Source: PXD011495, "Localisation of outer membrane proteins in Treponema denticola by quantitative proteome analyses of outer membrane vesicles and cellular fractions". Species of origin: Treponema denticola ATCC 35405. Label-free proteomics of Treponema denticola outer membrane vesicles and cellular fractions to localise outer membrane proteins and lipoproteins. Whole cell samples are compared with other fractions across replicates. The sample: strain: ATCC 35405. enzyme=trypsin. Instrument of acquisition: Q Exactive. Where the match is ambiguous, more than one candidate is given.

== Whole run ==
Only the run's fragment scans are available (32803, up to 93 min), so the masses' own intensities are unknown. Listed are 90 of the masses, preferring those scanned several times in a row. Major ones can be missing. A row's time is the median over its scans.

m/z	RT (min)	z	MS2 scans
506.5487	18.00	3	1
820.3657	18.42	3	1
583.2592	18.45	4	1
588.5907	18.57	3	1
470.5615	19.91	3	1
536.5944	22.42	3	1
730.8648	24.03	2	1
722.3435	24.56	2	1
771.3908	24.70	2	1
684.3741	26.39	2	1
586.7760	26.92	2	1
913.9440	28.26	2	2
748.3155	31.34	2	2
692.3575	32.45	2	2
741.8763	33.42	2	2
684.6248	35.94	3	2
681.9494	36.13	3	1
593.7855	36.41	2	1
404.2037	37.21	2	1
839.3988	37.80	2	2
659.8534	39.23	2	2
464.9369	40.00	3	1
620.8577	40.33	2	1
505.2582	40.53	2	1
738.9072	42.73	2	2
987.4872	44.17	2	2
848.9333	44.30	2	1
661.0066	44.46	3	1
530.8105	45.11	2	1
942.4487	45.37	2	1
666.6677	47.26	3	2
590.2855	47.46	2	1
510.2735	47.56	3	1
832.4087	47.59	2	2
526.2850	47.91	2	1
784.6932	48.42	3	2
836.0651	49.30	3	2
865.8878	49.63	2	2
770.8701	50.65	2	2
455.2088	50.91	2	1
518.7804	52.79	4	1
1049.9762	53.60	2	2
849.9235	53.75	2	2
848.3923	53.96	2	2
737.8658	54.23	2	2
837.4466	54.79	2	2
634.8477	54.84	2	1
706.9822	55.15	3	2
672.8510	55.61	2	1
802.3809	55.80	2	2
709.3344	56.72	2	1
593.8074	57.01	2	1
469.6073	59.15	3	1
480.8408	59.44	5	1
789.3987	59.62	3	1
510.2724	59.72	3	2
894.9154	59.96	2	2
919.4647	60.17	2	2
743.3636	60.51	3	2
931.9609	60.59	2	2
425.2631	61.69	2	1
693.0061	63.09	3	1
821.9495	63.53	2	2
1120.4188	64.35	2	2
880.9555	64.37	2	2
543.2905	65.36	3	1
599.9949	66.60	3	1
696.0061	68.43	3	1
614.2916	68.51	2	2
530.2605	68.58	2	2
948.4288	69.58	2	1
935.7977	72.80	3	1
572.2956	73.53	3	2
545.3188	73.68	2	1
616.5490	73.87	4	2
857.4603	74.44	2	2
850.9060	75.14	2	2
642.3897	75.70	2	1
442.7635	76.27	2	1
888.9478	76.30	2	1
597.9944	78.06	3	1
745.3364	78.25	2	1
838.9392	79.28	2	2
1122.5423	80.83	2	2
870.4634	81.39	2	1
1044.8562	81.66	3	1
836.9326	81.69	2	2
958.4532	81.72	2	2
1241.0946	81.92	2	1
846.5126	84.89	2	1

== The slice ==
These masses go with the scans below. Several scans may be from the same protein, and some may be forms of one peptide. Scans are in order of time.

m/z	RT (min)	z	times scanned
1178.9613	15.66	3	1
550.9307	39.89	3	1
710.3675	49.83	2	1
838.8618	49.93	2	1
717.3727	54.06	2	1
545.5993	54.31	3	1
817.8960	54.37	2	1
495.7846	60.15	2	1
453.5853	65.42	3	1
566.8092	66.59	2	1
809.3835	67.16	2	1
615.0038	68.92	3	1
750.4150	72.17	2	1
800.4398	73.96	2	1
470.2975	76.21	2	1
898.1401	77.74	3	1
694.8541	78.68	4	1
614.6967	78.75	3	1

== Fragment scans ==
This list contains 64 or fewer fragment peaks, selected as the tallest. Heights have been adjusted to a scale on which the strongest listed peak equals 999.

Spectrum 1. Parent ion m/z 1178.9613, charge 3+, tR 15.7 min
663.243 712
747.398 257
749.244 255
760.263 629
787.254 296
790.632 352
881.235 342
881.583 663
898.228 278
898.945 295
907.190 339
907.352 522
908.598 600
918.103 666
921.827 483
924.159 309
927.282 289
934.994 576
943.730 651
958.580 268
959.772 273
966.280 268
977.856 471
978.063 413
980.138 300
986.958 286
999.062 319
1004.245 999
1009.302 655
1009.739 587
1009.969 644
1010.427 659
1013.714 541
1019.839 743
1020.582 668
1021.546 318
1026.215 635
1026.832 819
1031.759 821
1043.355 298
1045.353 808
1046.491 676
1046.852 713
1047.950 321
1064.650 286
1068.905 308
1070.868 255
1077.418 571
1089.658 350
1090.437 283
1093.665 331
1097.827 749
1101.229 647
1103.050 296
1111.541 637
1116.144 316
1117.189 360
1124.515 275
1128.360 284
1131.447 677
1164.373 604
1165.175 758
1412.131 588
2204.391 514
ID: not identified

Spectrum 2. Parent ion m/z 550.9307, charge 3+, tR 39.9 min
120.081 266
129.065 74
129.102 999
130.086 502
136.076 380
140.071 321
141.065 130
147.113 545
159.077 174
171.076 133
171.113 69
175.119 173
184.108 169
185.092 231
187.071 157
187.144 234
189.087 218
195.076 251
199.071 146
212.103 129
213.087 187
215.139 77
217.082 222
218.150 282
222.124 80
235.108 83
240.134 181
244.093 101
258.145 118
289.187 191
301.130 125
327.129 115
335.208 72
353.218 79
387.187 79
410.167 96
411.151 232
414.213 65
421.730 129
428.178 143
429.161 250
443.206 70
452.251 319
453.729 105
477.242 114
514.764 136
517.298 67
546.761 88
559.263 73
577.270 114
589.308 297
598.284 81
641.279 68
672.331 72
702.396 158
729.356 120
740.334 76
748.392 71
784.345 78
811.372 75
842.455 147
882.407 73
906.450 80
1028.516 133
ID: QTDTLGEGM[+15.9949]LHYAAK
P(correct): 99%
Explained peaks: 129.102 = y1-H2O; 130.086 = y1-NH3; 136.076 = imm Y; 147.113 = y1; 212.103 = b2-H2O; 213.087 = b2-NH3; 218.150 = y2; 244.093 = int. GEG; 289.187 = y3; 327.129 = b3-H2O; 387.187 = int. DTLG; 414.213 = int. LHY; 421.730 = y8-CH4SO(2+); 428.178 = b4-H2O; 429.161 = b4-NH3; 443.206 = int. HYAA; 452.251 = y4; 453.729 = y8(2+); 514.764 = y10-CH4SO(2+); 546.761 = y10(2+); 589.308 = y5; 598.284 = b6-H2O; 702.396 = y6; 784.345 = b8-H2O; 842.455 = y8-CH4SO; 906.450 = y8; 1028.516 = y10-CH4SO

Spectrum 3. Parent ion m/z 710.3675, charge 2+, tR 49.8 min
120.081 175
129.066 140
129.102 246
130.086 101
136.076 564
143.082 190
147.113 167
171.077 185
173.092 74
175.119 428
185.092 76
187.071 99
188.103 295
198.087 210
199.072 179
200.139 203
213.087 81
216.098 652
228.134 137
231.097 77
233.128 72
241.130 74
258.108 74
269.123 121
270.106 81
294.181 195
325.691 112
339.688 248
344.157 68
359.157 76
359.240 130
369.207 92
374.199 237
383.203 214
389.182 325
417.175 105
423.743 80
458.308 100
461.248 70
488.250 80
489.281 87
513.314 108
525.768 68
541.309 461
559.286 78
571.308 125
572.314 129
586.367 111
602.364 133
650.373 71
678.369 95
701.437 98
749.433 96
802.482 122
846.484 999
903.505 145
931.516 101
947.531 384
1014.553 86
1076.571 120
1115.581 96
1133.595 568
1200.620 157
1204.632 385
ID: NTAGETPYQVALR
P(correct): 99%
Explained peaks: 129.066 = int. AG; 136.076 = imm Y; 173.092 = int. TA; 175.119 = y1; 187.071 = int. GE; 188.103 = a2; 198.087 = b2-H2O; 199.072 = b2-NH3; 200.139 = int. QV-CO; 213.087 = int. ET-H2O; 216.098 = b2; 228.134 = int. QV; 231.097 = int. ET; 258.108 = int. AGE; 269.123 = b3-H2O; 270.106 = b3-NH3; 344.157 = b4; 359.157 = int. TAGE; 359.240 = y3; 389.182 = int. PYQ; 423.743 = y7(2+); 458.308 = y4; 488.250 = int. PYQV; 559.286 = int. PYQVA; 586.367 = y5; 749.433 = y6; 846.484 = y7; 947.531 = y8; 1076.571 = y9; 1115.581 = y10-H2O; 1133.595 = y10; 1204.632 = y11

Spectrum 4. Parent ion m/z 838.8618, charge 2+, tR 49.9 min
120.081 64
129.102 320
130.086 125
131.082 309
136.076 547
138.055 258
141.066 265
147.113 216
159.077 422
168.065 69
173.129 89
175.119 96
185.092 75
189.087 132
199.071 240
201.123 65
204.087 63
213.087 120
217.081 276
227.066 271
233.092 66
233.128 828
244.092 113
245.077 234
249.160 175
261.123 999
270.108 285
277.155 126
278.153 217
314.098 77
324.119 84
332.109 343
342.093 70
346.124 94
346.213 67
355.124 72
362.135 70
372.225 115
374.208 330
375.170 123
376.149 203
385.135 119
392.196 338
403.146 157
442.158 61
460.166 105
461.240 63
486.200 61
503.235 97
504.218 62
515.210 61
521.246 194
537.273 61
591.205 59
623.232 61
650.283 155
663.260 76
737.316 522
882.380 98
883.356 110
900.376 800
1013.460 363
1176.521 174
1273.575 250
ID: ASEDPYIYSEENMK via the M+1 peak
P(correct): 99%
Explained peaks: 129.102 = y1-H2O; 130.086 = y1-NH3; 131.082 = a2; 136.076 = imm Y; 141.066 = b2-H2O; 147.113 = y1; 159.077 = b2; 185.092 = int. DP-CO; 189.087 = int. SE-CO; 199.071 = int. SE-H2O; 213.087 = int. DP; 217.081 = int. SE; 227.066 = int. ED-H2O; 244.092 = int. EN; 245.077 = int. ED; 249.160 = int. YI-CO; 261.123 = y2-NH3; 270.108 = b3-H2O; 277.155 = int. YI; 278.153 = y2; 314.098 = int. SED-H2O; 332.109 = int. SED; 346.124 = int. SEE; 374.208 = int. PYI; 375.170 = y3-NH3; 376.149 = int. DPY; 385.135 = b4-H2O; 392.196 = y3; 403.146 = b4; 460.166 = int. SEEN; 537.273 = int. PYIY; 650.283 = y5; 663.260 = b6; 737.316 = y6; 883.356 = y7-NH3; 900.376 = y7; 1013.460 = y8; 1176.521 = y9; 1273.575 = y10

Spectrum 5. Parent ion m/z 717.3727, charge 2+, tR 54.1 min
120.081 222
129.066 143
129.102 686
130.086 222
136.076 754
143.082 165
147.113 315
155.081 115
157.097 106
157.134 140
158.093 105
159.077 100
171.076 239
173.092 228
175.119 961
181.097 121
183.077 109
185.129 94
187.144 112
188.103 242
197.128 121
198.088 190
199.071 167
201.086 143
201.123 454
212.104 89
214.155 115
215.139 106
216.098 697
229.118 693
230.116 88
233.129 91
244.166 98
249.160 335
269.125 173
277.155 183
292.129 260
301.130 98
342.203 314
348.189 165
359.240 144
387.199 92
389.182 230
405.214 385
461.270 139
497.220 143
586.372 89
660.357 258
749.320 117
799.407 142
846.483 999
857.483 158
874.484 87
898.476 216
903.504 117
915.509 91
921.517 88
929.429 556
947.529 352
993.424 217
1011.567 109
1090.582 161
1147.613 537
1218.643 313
Relative to scan 3, this peptide measures about 14.01 Da heavier. The peaks in common include that scan's b2, y1, y3, y5, y7 and y8. Shifted by that mass: scan 3's y9 to 1090.582, y10 to 1147.613, y11 to 1218.643.
ID: NTAGE[+14.0157]TPYQVALR
P(correct): 90%
Explained peaks: 136.076 = imm Y; 158.093 = y1-NH3; 175.119 = y1; 188.103 = a2; 198.088 = b2-H2O; 199.071 = b2-NH3; 216.098 = b2; 269.125 = b3-H2O; 359.240 = y3; 389.182 = int. PYQ; 586.372 = y5; 660.357 = y12(2+); 846.483 = y7; 947.529 = y8; 1090.582 = y9; 1147.613 = y10; 1218.643 = y11

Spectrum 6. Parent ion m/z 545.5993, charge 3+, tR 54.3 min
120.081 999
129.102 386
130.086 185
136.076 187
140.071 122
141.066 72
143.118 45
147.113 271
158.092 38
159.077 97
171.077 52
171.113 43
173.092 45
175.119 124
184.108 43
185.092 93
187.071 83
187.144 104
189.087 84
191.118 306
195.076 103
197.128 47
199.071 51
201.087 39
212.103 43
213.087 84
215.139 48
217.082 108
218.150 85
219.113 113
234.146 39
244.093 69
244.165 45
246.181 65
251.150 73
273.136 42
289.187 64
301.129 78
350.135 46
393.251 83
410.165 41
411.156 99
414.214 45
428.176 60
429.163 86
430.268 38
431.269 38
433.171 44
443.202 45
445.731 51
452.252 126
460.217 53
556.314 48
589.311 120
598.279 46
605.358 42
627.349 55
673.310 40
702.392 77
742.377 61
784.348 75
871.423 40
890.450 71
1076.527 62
Against scan 2, this peptide measures about 15.99 Da lighter. Recurring here: scan 2's y1, y2, y3, y4, y5 and y6. Shifted by that mass, divided by the ion's charge: scan 2's y8 to 890.450, y8(2+) to 445.731.
ID: QTDTLGEGMLHYAAK
P(correct): 99%
Explained peaks: 129.102 = y1-H2O; 130.086 = y1-NH3; 136.076 = imm Y; 147.113 = y1; 212.103 = b2-H2O; 213.087 = b2-NH3; 218.150 = y2; 244.093 = int. GEG; 289.187 = y3; 414.214 = int. LHY; 428.176 = b4-H2O; 429.163 = b4-NH3; 443.202 = int. HYAA; 445.731 = y8(2+); 452.252 = y4; 589.311 = y5; 598.279 = b6-H2O; 702.392 = y6; 784.348 = b8-H2O; 890.450 = y8; 1076.527 = y10

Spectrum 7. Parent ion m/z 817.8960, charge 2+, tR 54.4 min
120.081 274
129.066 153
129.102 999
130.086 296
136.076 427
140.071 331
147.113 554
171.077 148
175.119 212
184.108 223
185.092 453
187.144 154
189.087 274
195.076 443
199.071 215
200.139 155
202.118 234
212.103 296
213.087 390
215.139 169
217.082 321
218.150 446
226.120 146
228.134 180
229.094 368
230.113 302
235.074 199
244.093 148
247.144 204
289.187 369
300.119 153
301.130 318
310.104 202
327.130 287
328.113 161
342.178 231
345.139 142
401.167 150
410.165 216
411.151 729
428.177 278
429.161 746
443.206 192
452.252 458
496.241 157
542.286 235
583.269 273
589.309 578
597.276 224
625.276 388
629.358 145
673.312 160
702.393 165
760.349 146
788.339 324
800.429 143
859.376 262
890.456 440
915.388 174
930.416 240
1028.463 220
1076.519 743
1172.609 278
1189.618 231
The same neutral mass as scan 6, in a different charge state and at about the same time. Shared peaks include scan 6's y1, y2, y3, y4, y5, y6, y8 and y10.
ID: QTDTLGEGMLHYAAK
P(correct): 99%
Explained peaks: 129.102 = y1-H2O; 130.086 = y1-NH3; 136.076 = imm Y; 147.113 = y1; 187.144 = int. TL-CO; 189.087 = int. TD-CO; 199.071 = int. TD-H2O; 200.139 = y2-H2O; 202.118 = a2; 212.103 = b2-H2O; 213.087 = b2-NH3; 215.139 = int. TL; 217.082 = int. TD; 218.150 = y2; 230.113 = b2; 244.093 = int. GEG; 289.187 = y3; 301.130 = int. HY; 327.130 = b3-H2O; 328.113 = b3-NH3; 345.139 = b3; 428.177 = b4-H2O; 429.161 = b4-NH3; 443.206 = int. HYAA; 452.252 = y4; 583.269 = b11-H2O(2+); 589.309 = y5; 702.393 = y6; 890.456 = y8; 915.388 = b9-H2O; 1028.463 = b10-H2O; 1076.519 = y10

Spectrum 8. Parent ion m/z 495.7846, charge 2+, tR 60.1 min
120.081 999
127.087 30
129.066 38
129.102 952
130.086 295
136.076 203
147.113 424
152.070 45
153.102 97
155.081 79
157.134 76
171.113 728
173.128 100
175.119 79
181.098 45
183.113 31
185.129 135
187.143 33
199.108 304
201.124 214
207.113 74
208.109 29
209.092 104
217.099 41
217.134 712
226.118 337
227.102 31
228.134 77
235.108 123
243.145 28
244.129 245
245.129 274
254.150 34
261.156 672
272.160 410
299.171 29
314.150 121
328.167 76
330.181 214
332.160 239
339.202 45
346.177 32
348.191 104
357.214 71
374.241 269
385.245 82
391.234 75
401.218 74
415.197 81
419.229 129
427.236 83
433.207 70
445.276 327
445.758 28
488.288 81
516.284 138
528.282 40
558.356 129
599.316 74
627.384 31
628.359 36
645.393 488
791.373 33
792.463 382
ID: TPFSLALNK
P(correct): 99%
Explained peaks: 120.081 = imm F; 129.102 = y1-H2O; 130.086 = y1-NH3; 147.113 = y1; 157.134 = int. LA-CO; 171.113 = a2; 173.128 = int. SL-CO; 181.098 = b2-H2O; 183.113 = int. SL-H2O; 185.129 = int. LA; 199.108 = b2; 201.124 = int. SL; 207.113 = int. FS-CO; 217.099 = int. FS-H2O; 217.134 = int. PF-CO; 228.134 = int. LN; 235.108 = int. FS; 243.145 = y2-H2O; 244.129 = y2-NH3; 245.129 = int. PF; 254.150 = int. SLA-H2O; 261.156 = y2; 272.160 = int. SLA; 299.171 = int. ALN; 314.150 = int. PFS-H2O; 328.167 = b3-H2O; 330.181 = int. FSL-H2O; 332.160 = int. PFS; 346.177 = b3; 348.191 = int. FSL; 357.214 = y3-NH3; 374.241 = y3; 385.245 = int. SLAL; 415.197 = b4-H2O; 419.229 = int. FSLA; 433.207 = b4; 445.276 = y4; 516.284 = int. PFSLA; 528.282 = b5-H2O; 558.356 = y5; 599.316 = b6-H2O; 627.384 = y6-H2O; 628.359 = y6-NH3; 645.393 = y6; 792.463 = y7

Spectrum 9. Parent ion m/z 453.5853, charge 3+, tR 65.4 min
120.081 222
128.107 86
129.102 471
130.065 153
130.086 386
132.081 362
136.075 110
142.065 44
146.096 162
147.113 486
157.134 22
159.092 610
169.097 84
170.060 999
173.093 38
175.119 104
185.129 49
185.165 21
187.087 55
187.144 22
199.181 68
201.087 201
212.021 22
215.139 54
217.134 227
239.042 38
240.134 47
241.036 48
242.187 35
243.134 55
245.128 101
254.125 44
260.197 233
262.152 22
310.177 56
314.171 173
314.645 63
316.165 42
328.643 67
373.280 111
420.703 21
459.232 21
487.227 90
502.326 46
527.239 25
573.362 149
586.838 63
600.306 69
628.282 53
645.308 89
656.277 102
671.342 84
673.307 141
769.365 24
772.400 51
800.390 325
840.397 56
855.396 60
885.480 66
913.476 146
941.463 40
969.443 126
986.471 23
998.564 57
ID: WNRSEIAELLK
P(correct): 99%
Explained peaks: 129.102 = y1-H2O; 130.086 = y1-NH3; 147.113 = y1; 159.092 = imm W; 187.144 = y3(2+); 242.187 = y2-H2O; 260.197 = y2; 314.171 = int. EIA; 328.643 = b5-NH3(2+); 373.280 = y3; 420.703 = b7-NH3(2+); 487.227 = int. NRSE; 502.326 = y4; 527.239 = b4-NH3; 573.362 = y5; 586.838 = y10(2+); 645.308 = a5; 656.277 = b5-NH3; 673.307 = b5; 769.365 = b6-NH3; 840.397 = b7-NH3; 969.443 = b8-NH3; 986.471 = b8

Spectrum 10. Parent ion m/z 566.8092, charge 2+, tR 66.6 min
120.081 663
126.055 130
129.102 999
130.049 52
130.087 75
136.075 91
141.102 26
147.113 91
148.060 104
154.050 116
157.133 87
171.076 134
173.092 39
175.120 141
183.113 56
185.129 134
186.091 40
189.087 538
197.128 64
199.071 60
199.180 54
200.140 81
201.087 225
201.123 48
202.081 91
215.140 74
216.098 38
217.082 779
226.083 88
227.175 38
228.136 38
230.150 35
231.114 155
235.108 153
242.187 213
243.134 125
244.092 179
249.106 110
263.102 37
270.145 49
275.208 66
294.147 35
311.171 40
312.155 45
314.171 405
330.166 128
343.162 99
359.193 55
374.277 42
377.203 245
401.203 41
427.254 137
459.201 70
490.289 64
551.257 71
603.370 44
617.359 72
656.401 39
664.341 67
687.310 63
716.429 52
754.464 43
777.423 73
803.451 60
ID: SEIAELLKTE
P(correct): 99%
Explained peaks: 130.049 = y1-H2O; 148.060 = y1; 189.087 = a2; 199.071 = b2-H2O; 217.082 = b2; 249.106 = y2; 312.155 = b3-H2O; 314.171 = int. EIA; 330.166 = b3; 359.193 = y3-H2O; 377.203 = y3; 401.203 = b4; 427.254 = int. IAEL; 490.289 = y4; 603.370 = y5; 803.451 = y7

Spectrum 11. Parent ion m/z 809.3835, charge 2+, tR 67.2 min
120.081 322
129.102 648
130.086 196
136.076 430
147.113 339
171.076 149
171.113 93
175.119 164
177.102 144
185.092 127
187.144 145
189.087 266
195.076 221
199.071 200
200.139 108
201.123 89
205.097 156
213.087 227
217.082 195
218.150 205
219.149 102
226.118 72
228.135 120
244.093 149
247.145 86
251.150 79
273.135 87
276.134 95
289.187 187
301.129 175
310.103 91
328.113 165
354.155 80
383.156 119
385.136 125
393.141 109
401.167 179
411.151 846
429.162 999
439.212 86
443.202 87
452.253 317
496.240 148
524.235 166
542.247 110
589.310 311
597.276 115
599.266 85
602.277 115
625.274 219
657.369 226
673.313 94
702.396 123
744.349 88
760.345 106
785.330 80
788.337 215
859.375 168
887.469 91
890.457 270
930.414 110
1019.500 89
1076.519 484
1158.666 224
Compared with scan 6, this peptide measures about 17.02 Da lighter. Shared peaks include that scan's y1, y2, y3, y4, y5, y6, y8 and y10.
ID: [-17.0265]-QTDTLGEGMLHYAAK
P(correct): 99%
Explained peaks: 129.102 = y1-H2O; 130.086 = y1-NH3; 136.076 = imm Y; 147.113 = y1; 171.113 = int. LG; 185.092 = a2; 189.087 = int. TD-CO; 195.076 = b2-H2O; 199.071 = int. TD-H2O; 200.139 = y2-H2O; 201.123 = y2-NH3; 213.087 = b2; 217.082 = int. TD; 218.150 = y2; 244.093 = int. GEG; 251.150 = int. LH; 273.135 = int. HY-CO; 289.187 = y3; 301.129 = int. HY; 310.103 = b3-H2O; 328.113 = b3; 401.167 = a4; 411.151 = b4-H2O; 429.162 = b4; 439.212 = int. GMLH; 443.202 = int. HYAA; 452.253 = y4; 524.235 = b5-H2O; 542.247 = b5; 589.310 = y5; 599.266 = b6; 702.396 = y6; 785.330 = b8; 890.457 = y8; 1019.500 = y9; 1076.519 = y10

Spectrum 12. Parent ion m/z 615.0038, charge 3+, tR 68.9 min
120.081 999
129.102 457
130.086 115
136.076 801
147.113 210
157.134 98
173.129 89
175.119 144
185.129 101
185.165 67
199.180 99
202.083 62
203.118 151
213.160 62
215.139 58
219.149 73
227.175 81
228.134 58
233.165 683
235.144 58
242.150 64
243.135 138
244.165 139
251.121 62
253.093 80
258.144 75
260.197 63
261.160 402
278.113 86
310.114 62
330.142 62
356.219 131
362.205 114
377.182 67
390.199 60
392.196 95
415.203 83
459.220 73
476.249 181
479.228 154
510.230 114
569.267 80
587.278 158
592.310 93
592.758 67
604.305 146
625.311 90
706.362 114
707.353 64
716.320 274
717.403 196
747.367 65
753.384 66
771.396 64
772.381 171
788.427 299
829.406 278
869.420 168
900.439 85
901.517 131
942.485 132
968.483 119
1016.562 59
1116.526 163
ID: NKN[+0.9840]GETALLLAIQNSQK
P(correct): 60%
Other possibilities: N[+0.9840]KNGETALLLAIQNSQK (prob. 35%)
Explained peaks (top candidate): 129.102 = y1-H2O; 130.086 = y1-NH3; 147.113 = y1; 258.144 = y2-NH3; 330.142 = int. QNS; 362.205 = y3; 415.203 = b8(2+); 459.220 = y4-NH3; 476.249 = y4; 587.278 = y5-NH3; 604.305 = y5; 716.320 = b7; 717.403 = y6; 771.396 = y7-NH3; 788.427 = y7; 829.406 = b8; 901.517 = y8; 942.485 = b9

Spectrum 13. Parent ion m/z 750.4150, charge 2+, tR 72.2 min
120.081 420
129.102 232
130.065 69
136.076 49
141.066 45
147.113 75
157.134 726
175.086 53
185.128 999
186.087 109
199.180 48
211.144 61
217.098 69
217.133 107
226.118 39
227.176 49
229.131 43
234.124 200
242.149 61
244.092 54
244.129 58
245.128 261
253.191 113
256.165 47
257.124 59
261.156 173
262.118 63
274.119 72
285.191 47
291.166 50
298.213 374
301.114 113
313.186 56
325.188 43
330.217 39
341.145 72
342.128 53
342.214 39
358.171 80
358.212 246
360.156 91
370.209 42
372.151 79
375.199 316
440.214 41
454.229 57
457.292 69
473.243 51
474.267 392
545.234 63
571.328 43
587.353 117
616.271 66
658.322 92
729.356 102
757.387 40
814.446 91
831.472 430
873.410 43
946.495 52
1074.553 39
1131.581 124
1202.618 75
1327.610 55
ID: ALLAGGADPFIVNNK
P(correct): 99%
Explained peaks: 120.081 = imm F; 129.102 = y1-H2O; 147.113 = y1; 157.134 = a2; 185.128 = b2; 186.087 = int. AGG; 199.180 = int. LL-CO; 217.133 = int. PF-CO; 227.176 = int. LL; 242.149 = int. LAG; 244.092 = int. GAD; 244.129 = y2-NH3; 245.128 = int. PF; 257.124 = int. AGGA; 261.156 = y2; 298.213 = b3; 301.114 = int. GGAD; 341.145 = int. GADP; 358.171 = y3-NH3; 358.212 = int. PFI; 360.156 = int. DPF; 375.199 = y3; 473.243 = int. DPFI; 474.267 = y4; 571.328 = int. PFIVN; 587.353 = y5; 814.446 = y7-NH3; 831.472 = y7; 946.495 = y8; 1074.553 = y10; 1131.581 = y11; 1202.618 = y12

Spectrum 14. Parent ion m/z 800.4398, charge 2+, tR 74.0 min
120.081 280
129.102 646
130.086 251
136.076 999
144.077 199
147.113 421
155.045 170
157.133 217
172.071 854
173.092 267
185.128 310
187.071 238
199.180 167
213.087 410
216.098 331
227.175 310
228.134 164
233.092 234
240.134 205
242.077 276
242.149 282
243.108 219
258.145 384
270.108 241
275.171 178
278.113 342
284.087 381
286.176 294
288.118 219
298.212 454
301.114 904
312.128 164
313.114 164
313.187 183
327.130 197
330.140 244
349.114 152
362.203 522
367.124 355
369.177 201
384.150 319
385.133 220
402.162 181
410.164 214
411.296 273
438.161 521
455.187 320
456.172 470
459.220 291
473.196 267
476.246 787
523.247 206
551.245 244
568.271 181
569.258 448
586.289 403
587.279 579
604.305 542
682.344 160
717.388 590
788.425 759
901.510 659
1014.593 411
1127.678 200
ID: NGETALLLAIQNSQK
P(correct): 99%
Explained peaks: 129.102 = y1-H2O; 130.086 = y1-NH3; 144.077 = a2; 147.113 = y1; 155.045 = b2-NH3; 157.133 = int. AL-CO; 172.071 = b2; 173.092 = int. TA; 185.128 = int. AL; 187.071 = int. GE; 199.180 = int. LL-CO; 216.098 = int. SQ; 227.175 = int. LL; 242.149 = int. IQ; 243.108 = int. QN; 258.145 = y2-NH3; 270.108 = int. GET-H2O; 275.171 = y2; 284.087 = b3-NH3; 286.176 = int. TAL; 288.118 = int. GET; 298.212 = int. ALL; 301.114 = b3; 312.128 = int. QNS-H2O; 313.187 = int. AIQ; 330.140 = int. QNS; 362.203 = y3; 384.150 = b4-H2O; 385.133 = b4-NH3; 402.162 = b4; 411.296 = int. ALLL; 455.187 = b5-H2O; 456.172 = b5-NH3; 459.220 = y4-NH3; 473.196 = b5; 476.246 = y4; 568.271 = b6-H2O; 569.258 = b6-NH3; 587.279 = y5-NH3; 604.305 = y5; 682.344 = b7-NH3; 717.388 = y6; 788.425 = y7; 901.510 = y8; 1014.593 = y9; 1127.678 = y10

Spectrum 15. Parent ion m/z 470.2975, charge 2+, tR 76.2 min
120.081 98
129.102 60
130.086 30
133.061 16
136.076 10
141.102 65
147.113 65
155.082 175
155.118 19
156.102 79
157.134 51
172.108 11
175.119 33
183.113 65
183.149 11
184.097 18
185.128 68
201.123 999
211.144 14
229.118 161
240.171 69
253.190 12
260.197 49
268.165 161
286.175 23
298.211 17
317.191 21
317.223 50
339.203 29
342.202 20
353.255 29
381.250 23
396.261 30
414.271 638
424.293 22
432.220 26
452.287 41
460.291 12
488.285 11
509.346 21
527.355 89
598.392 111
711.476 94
ID: DILALPGIK
P(correct): 99%
Explained peaks: 129.102 = y1-H2O; 130.086 = y1-NH3; 147.113 = y1; 155.082 = int. PG; 157.134 = int. LA-CO; 183.149 = int. LP-CO; 185.128 = int. LA; 201.123 = a2; 211.144 = int. LP; 229.118 = b2; 260.197 = y2; 268.165 = int. LPG; 298.211 = int. ILA; 339.203 = int. ALPG; 342.202 = b3; 381.250 = int. LPGI; 396.261 = y4-H2O; 414.271 = y4; 527.355 = y5; 598.392 = y6; 711.476 = y7

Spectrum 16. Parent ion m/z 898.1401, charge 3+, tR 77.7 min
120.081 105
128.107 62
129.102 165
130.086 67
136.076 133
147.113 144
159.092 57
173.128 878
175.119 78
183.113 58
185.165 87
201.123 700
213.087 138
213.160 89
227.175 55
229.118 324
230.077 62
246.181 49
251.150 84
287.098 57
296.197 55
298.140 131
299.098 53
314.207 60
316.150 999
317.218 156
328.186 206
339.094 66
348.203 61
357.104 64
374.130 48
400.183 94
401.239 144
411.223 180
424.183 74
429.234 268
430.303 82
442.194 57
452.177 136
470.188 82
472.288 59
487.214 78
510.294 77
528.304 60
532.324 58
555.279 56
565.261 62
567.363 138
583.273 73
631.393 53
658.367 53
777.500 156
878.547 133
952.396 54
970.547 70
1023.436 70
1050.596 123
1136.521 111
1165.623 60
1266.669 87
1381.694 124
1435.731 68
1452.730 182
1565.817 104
ID: TVDLVLGNDSLLADTDGDTPLHIAVK
P(correct): 99%
Explained peaks: 129.102 = y1-H2O; 130.086 = y1-NH3; 147.113 = y1; 173.128 = a2; 183.113 = b2-H2O; 185.165 = int. LV-CO; 201.123 = b2; 213.160 = int. LV; 227.175 = int. LL; 229.118 = int. DL; 230.077 = int. ND; 246.181 = y2; 251.150 = int. LH; 287.098 = int. GND; 296.197 = int. SLL-H2O; 298.140 = b3-H2O; 314.207 = int. SLL; 316.150 = b3; 317.218 = y3; 328.186 = int. VDL; 348.203 = int. PLH; 374.130 = int. GNDS; 400.183 = int. LGND; 401.239 = a4; 411.223 = b4-H2O; 429.234 = b4; 430.303 = y4; 510.294 = b5-H2O; 528.304 = b5; 532.324 = int. PLHIA; 567.363 = y5; 631.393 = int. PLHIAV; 777.500 = y7; 878.547 = y8; 1050.596 = y10; 1165.623 = y11; 1266.669 = y12; 1381.694 = y13; 1452.730 = y14; 1565.817 = y15

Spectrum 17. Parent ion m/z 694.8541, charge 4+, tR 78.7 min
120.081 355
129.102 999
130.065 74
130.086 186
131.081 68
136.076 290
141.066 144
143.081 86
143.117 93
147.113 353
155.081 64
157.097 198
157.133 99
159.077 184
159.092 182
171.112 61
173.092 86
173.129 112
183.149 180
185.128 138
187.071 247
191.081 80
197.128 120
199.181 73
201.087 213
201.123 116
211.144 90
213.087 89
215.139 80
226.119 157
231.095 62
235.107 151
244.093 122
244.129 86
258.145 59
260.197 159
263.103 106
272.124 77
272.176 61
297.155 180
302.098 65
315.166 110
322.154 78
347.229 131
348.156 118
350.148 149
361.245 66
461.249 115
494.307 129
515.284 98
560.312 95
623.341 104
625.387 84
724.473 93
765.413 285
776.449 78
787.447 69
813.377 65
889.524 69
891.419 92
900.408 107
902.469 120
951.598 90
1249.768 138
ID: GVSAITEIFM[+15.9949]HHPDFTPIAAEFSLK via the M+2 peak
P(correct): 80%
Explained peaks: 120.081 = imm F; 129.102 = a2; 130.086 = y1-NH3; 131.081 = int. SA-CO; 141.066 = int. SA-H2O; 143.081 = int. AA; 147.113 = y1; 157.097 = b2; 157.133 = int. AI-CO; 159.077 = int. SA; 173.092 = int. AE-CO; 173.129 = int. SL-CO; 183.149 = int. PI-CO; 185.128 = int. AI; 197.128 = int. IT-H2O; 201.087 = int. AE; 201.123 = int. SL; 211.144 = int. PI; 213.087 = int. PD; 215.139 = int. IT; 226.119 = b3-H2O; 231.095 = int. TE; 235.107 = int. FS; 244.129 = b3; 258.145 = int. VSA; 260.197 = y2; 263.103 = int. DF; 272.124 = int. AAE; 297.155 = b4-H2O; 315.166 = b4; 347.229 = y3; 348.156 = int. AEF; 350.148 = int. HPD; 623.341 = y5; 765.413 = y7; 891.419 = b16-H2O(2+)

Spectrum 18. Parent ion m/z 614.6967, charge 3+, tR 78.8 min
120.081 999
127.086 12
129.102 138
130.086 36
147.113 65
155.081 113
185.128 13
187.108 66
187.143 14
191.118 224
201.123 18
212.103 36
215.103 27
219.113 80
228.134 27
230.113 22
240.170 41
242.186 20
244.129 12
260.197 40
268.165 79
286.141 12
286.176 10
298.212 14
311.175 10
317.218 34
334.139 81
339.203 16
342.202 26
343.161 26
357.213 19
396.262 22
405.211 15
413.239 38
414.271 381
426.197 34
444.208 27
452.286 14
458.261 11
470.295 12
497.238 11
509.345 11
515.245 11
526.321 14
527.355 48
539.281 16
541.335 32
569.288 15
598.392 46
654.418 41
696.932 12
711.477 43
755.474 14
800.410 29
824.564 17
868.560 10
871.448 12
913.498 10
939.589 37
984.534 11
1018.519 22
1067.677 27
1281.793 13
Compared with scan 15, the neutral mass is about 902.49 Da heavier. Recurring here: scan 15's y1, y2, y4, y5, y6 and y7.
ID: FADVQTLKDILALPGIK
P(correct): 99%
Explained peaks: 120.081 = imm F; 127.086 = int. PG-CO; 129.102 = y1-H2O; 130.086 = y1-NH3; 147.113 = y1; 155.081 = int. PG; 185.128 = int. LA; 187.108 = int. DV-CO; 191.118 = a2; 212.103 = int. QT-H2O; 215.103 = int. DV; 219.113 = b2; 228.134 = int. VQ; 230.113 = int. QT; 242.186 = y2-H2O; 244.129 = int. KD; 260.197 = y2; 268.165 = int. LPG; 286.141 = int. ADV; 298.212 = int. ILA; 317.218 = y3; 334.139 = b3; 339.203 = int. ALPG; 342.202 = int. DIL; 343.161 = int. DVQ; 357.213 = int. LKD; 396.262 = y4-H2O; 413.239 = int. DILA; 414.271 = y4; 444.208 = int. DVQT; 458.261 = int. TLKD; 470.295 = y9(2+); 527.355 = y5; 598.392 = y6; 696.932 = y13-NH3(2+); 711.477 = y7; 824.564 = y8; 939.589 = y9; 1018.519 = b9; 1067.677 = y10

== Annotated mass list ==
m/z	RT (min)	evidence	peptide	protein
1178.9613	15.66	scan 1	unassigned	-
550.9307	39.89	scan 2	QTDTLGEGM[+15.9949]LHYAAK	Ankyrin repeat protein (Q73J83)
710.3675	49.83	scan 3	NTAGETPYQVALR	Ankyrin repeat protein (Q73J83)
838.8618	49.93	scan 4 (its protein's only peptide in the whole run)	ASEDPYIYSEENMK via the M+1 peak	DNA-damage-inducible protein J (Q73PQ9) (rests on one peptide)
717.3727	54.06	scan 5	NTAGE[+14.0157]TPYQVALR	Ankyrin repeat protein (Q73J83)
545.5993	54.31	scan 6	QTDTLGEGMLHYAAK	Ankyrin repeat protein (Q73J83)
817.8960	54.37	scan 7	QTDTLGEGMLHYAAK	Ankyrin repeat protein (Q73J83)
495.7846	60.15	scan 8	TPFSLALNK	Ankyrin repeat protein (Q73J83)
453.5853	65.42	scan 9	WNRSEIAELLK	Ankyrin repeat protein (Q73J83)
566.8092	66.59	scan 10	SEIAELLKTE	Ankyrin repeat protein (Q73J83)
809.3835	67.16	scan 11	[-17.0265]-QTDTLGEGMLHYAAK	Ankyrin repeat protein (Q73J83)
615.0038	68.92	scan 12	NKN[+0.9840]GETALLLAIQNSQK (site uncertain)	Ankyrin repeat protein (Q73J83)
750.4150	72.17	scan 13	ALLAGGADPFIVNNK	Ankyrin repeat protein (Q73J83)
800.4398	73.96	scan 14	NGETALLLAIQNSQK	Ankyrin repeat protein (Q73J83)
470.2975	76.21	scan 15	DILALPGIK	Ankyrin repeat protein (Q73J83)
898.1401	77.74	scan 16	TVDLVLGNDSLLADTDGDTPLHIAVK	Ankyrin repeat protein (Q73J83)
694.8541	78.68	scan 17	GVSAITEIFM[+15.9949]HHPDFTPIAAEFSLK via the M+2 peak (uncertain)	Ankyrin repeat protein (Q73J83), if the peptide is right
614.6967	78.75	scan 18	FADVQTLKDILALPGIK	Ankyrin repeat protein (Q73J83)

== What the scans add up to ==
- Scans 2, 3, 5, 6, 7, 8, 9, 10, 11, 12, 13, 14, 15, 16 and 18: 11 peptides of Ankyrin repeat protein (TDE_2693, Q73J83). These scans cover residues 752-760, 764-789, 811-827, 832-846, 872-903 and 908-933 of its 933 residues. Scan 17 may belong here too.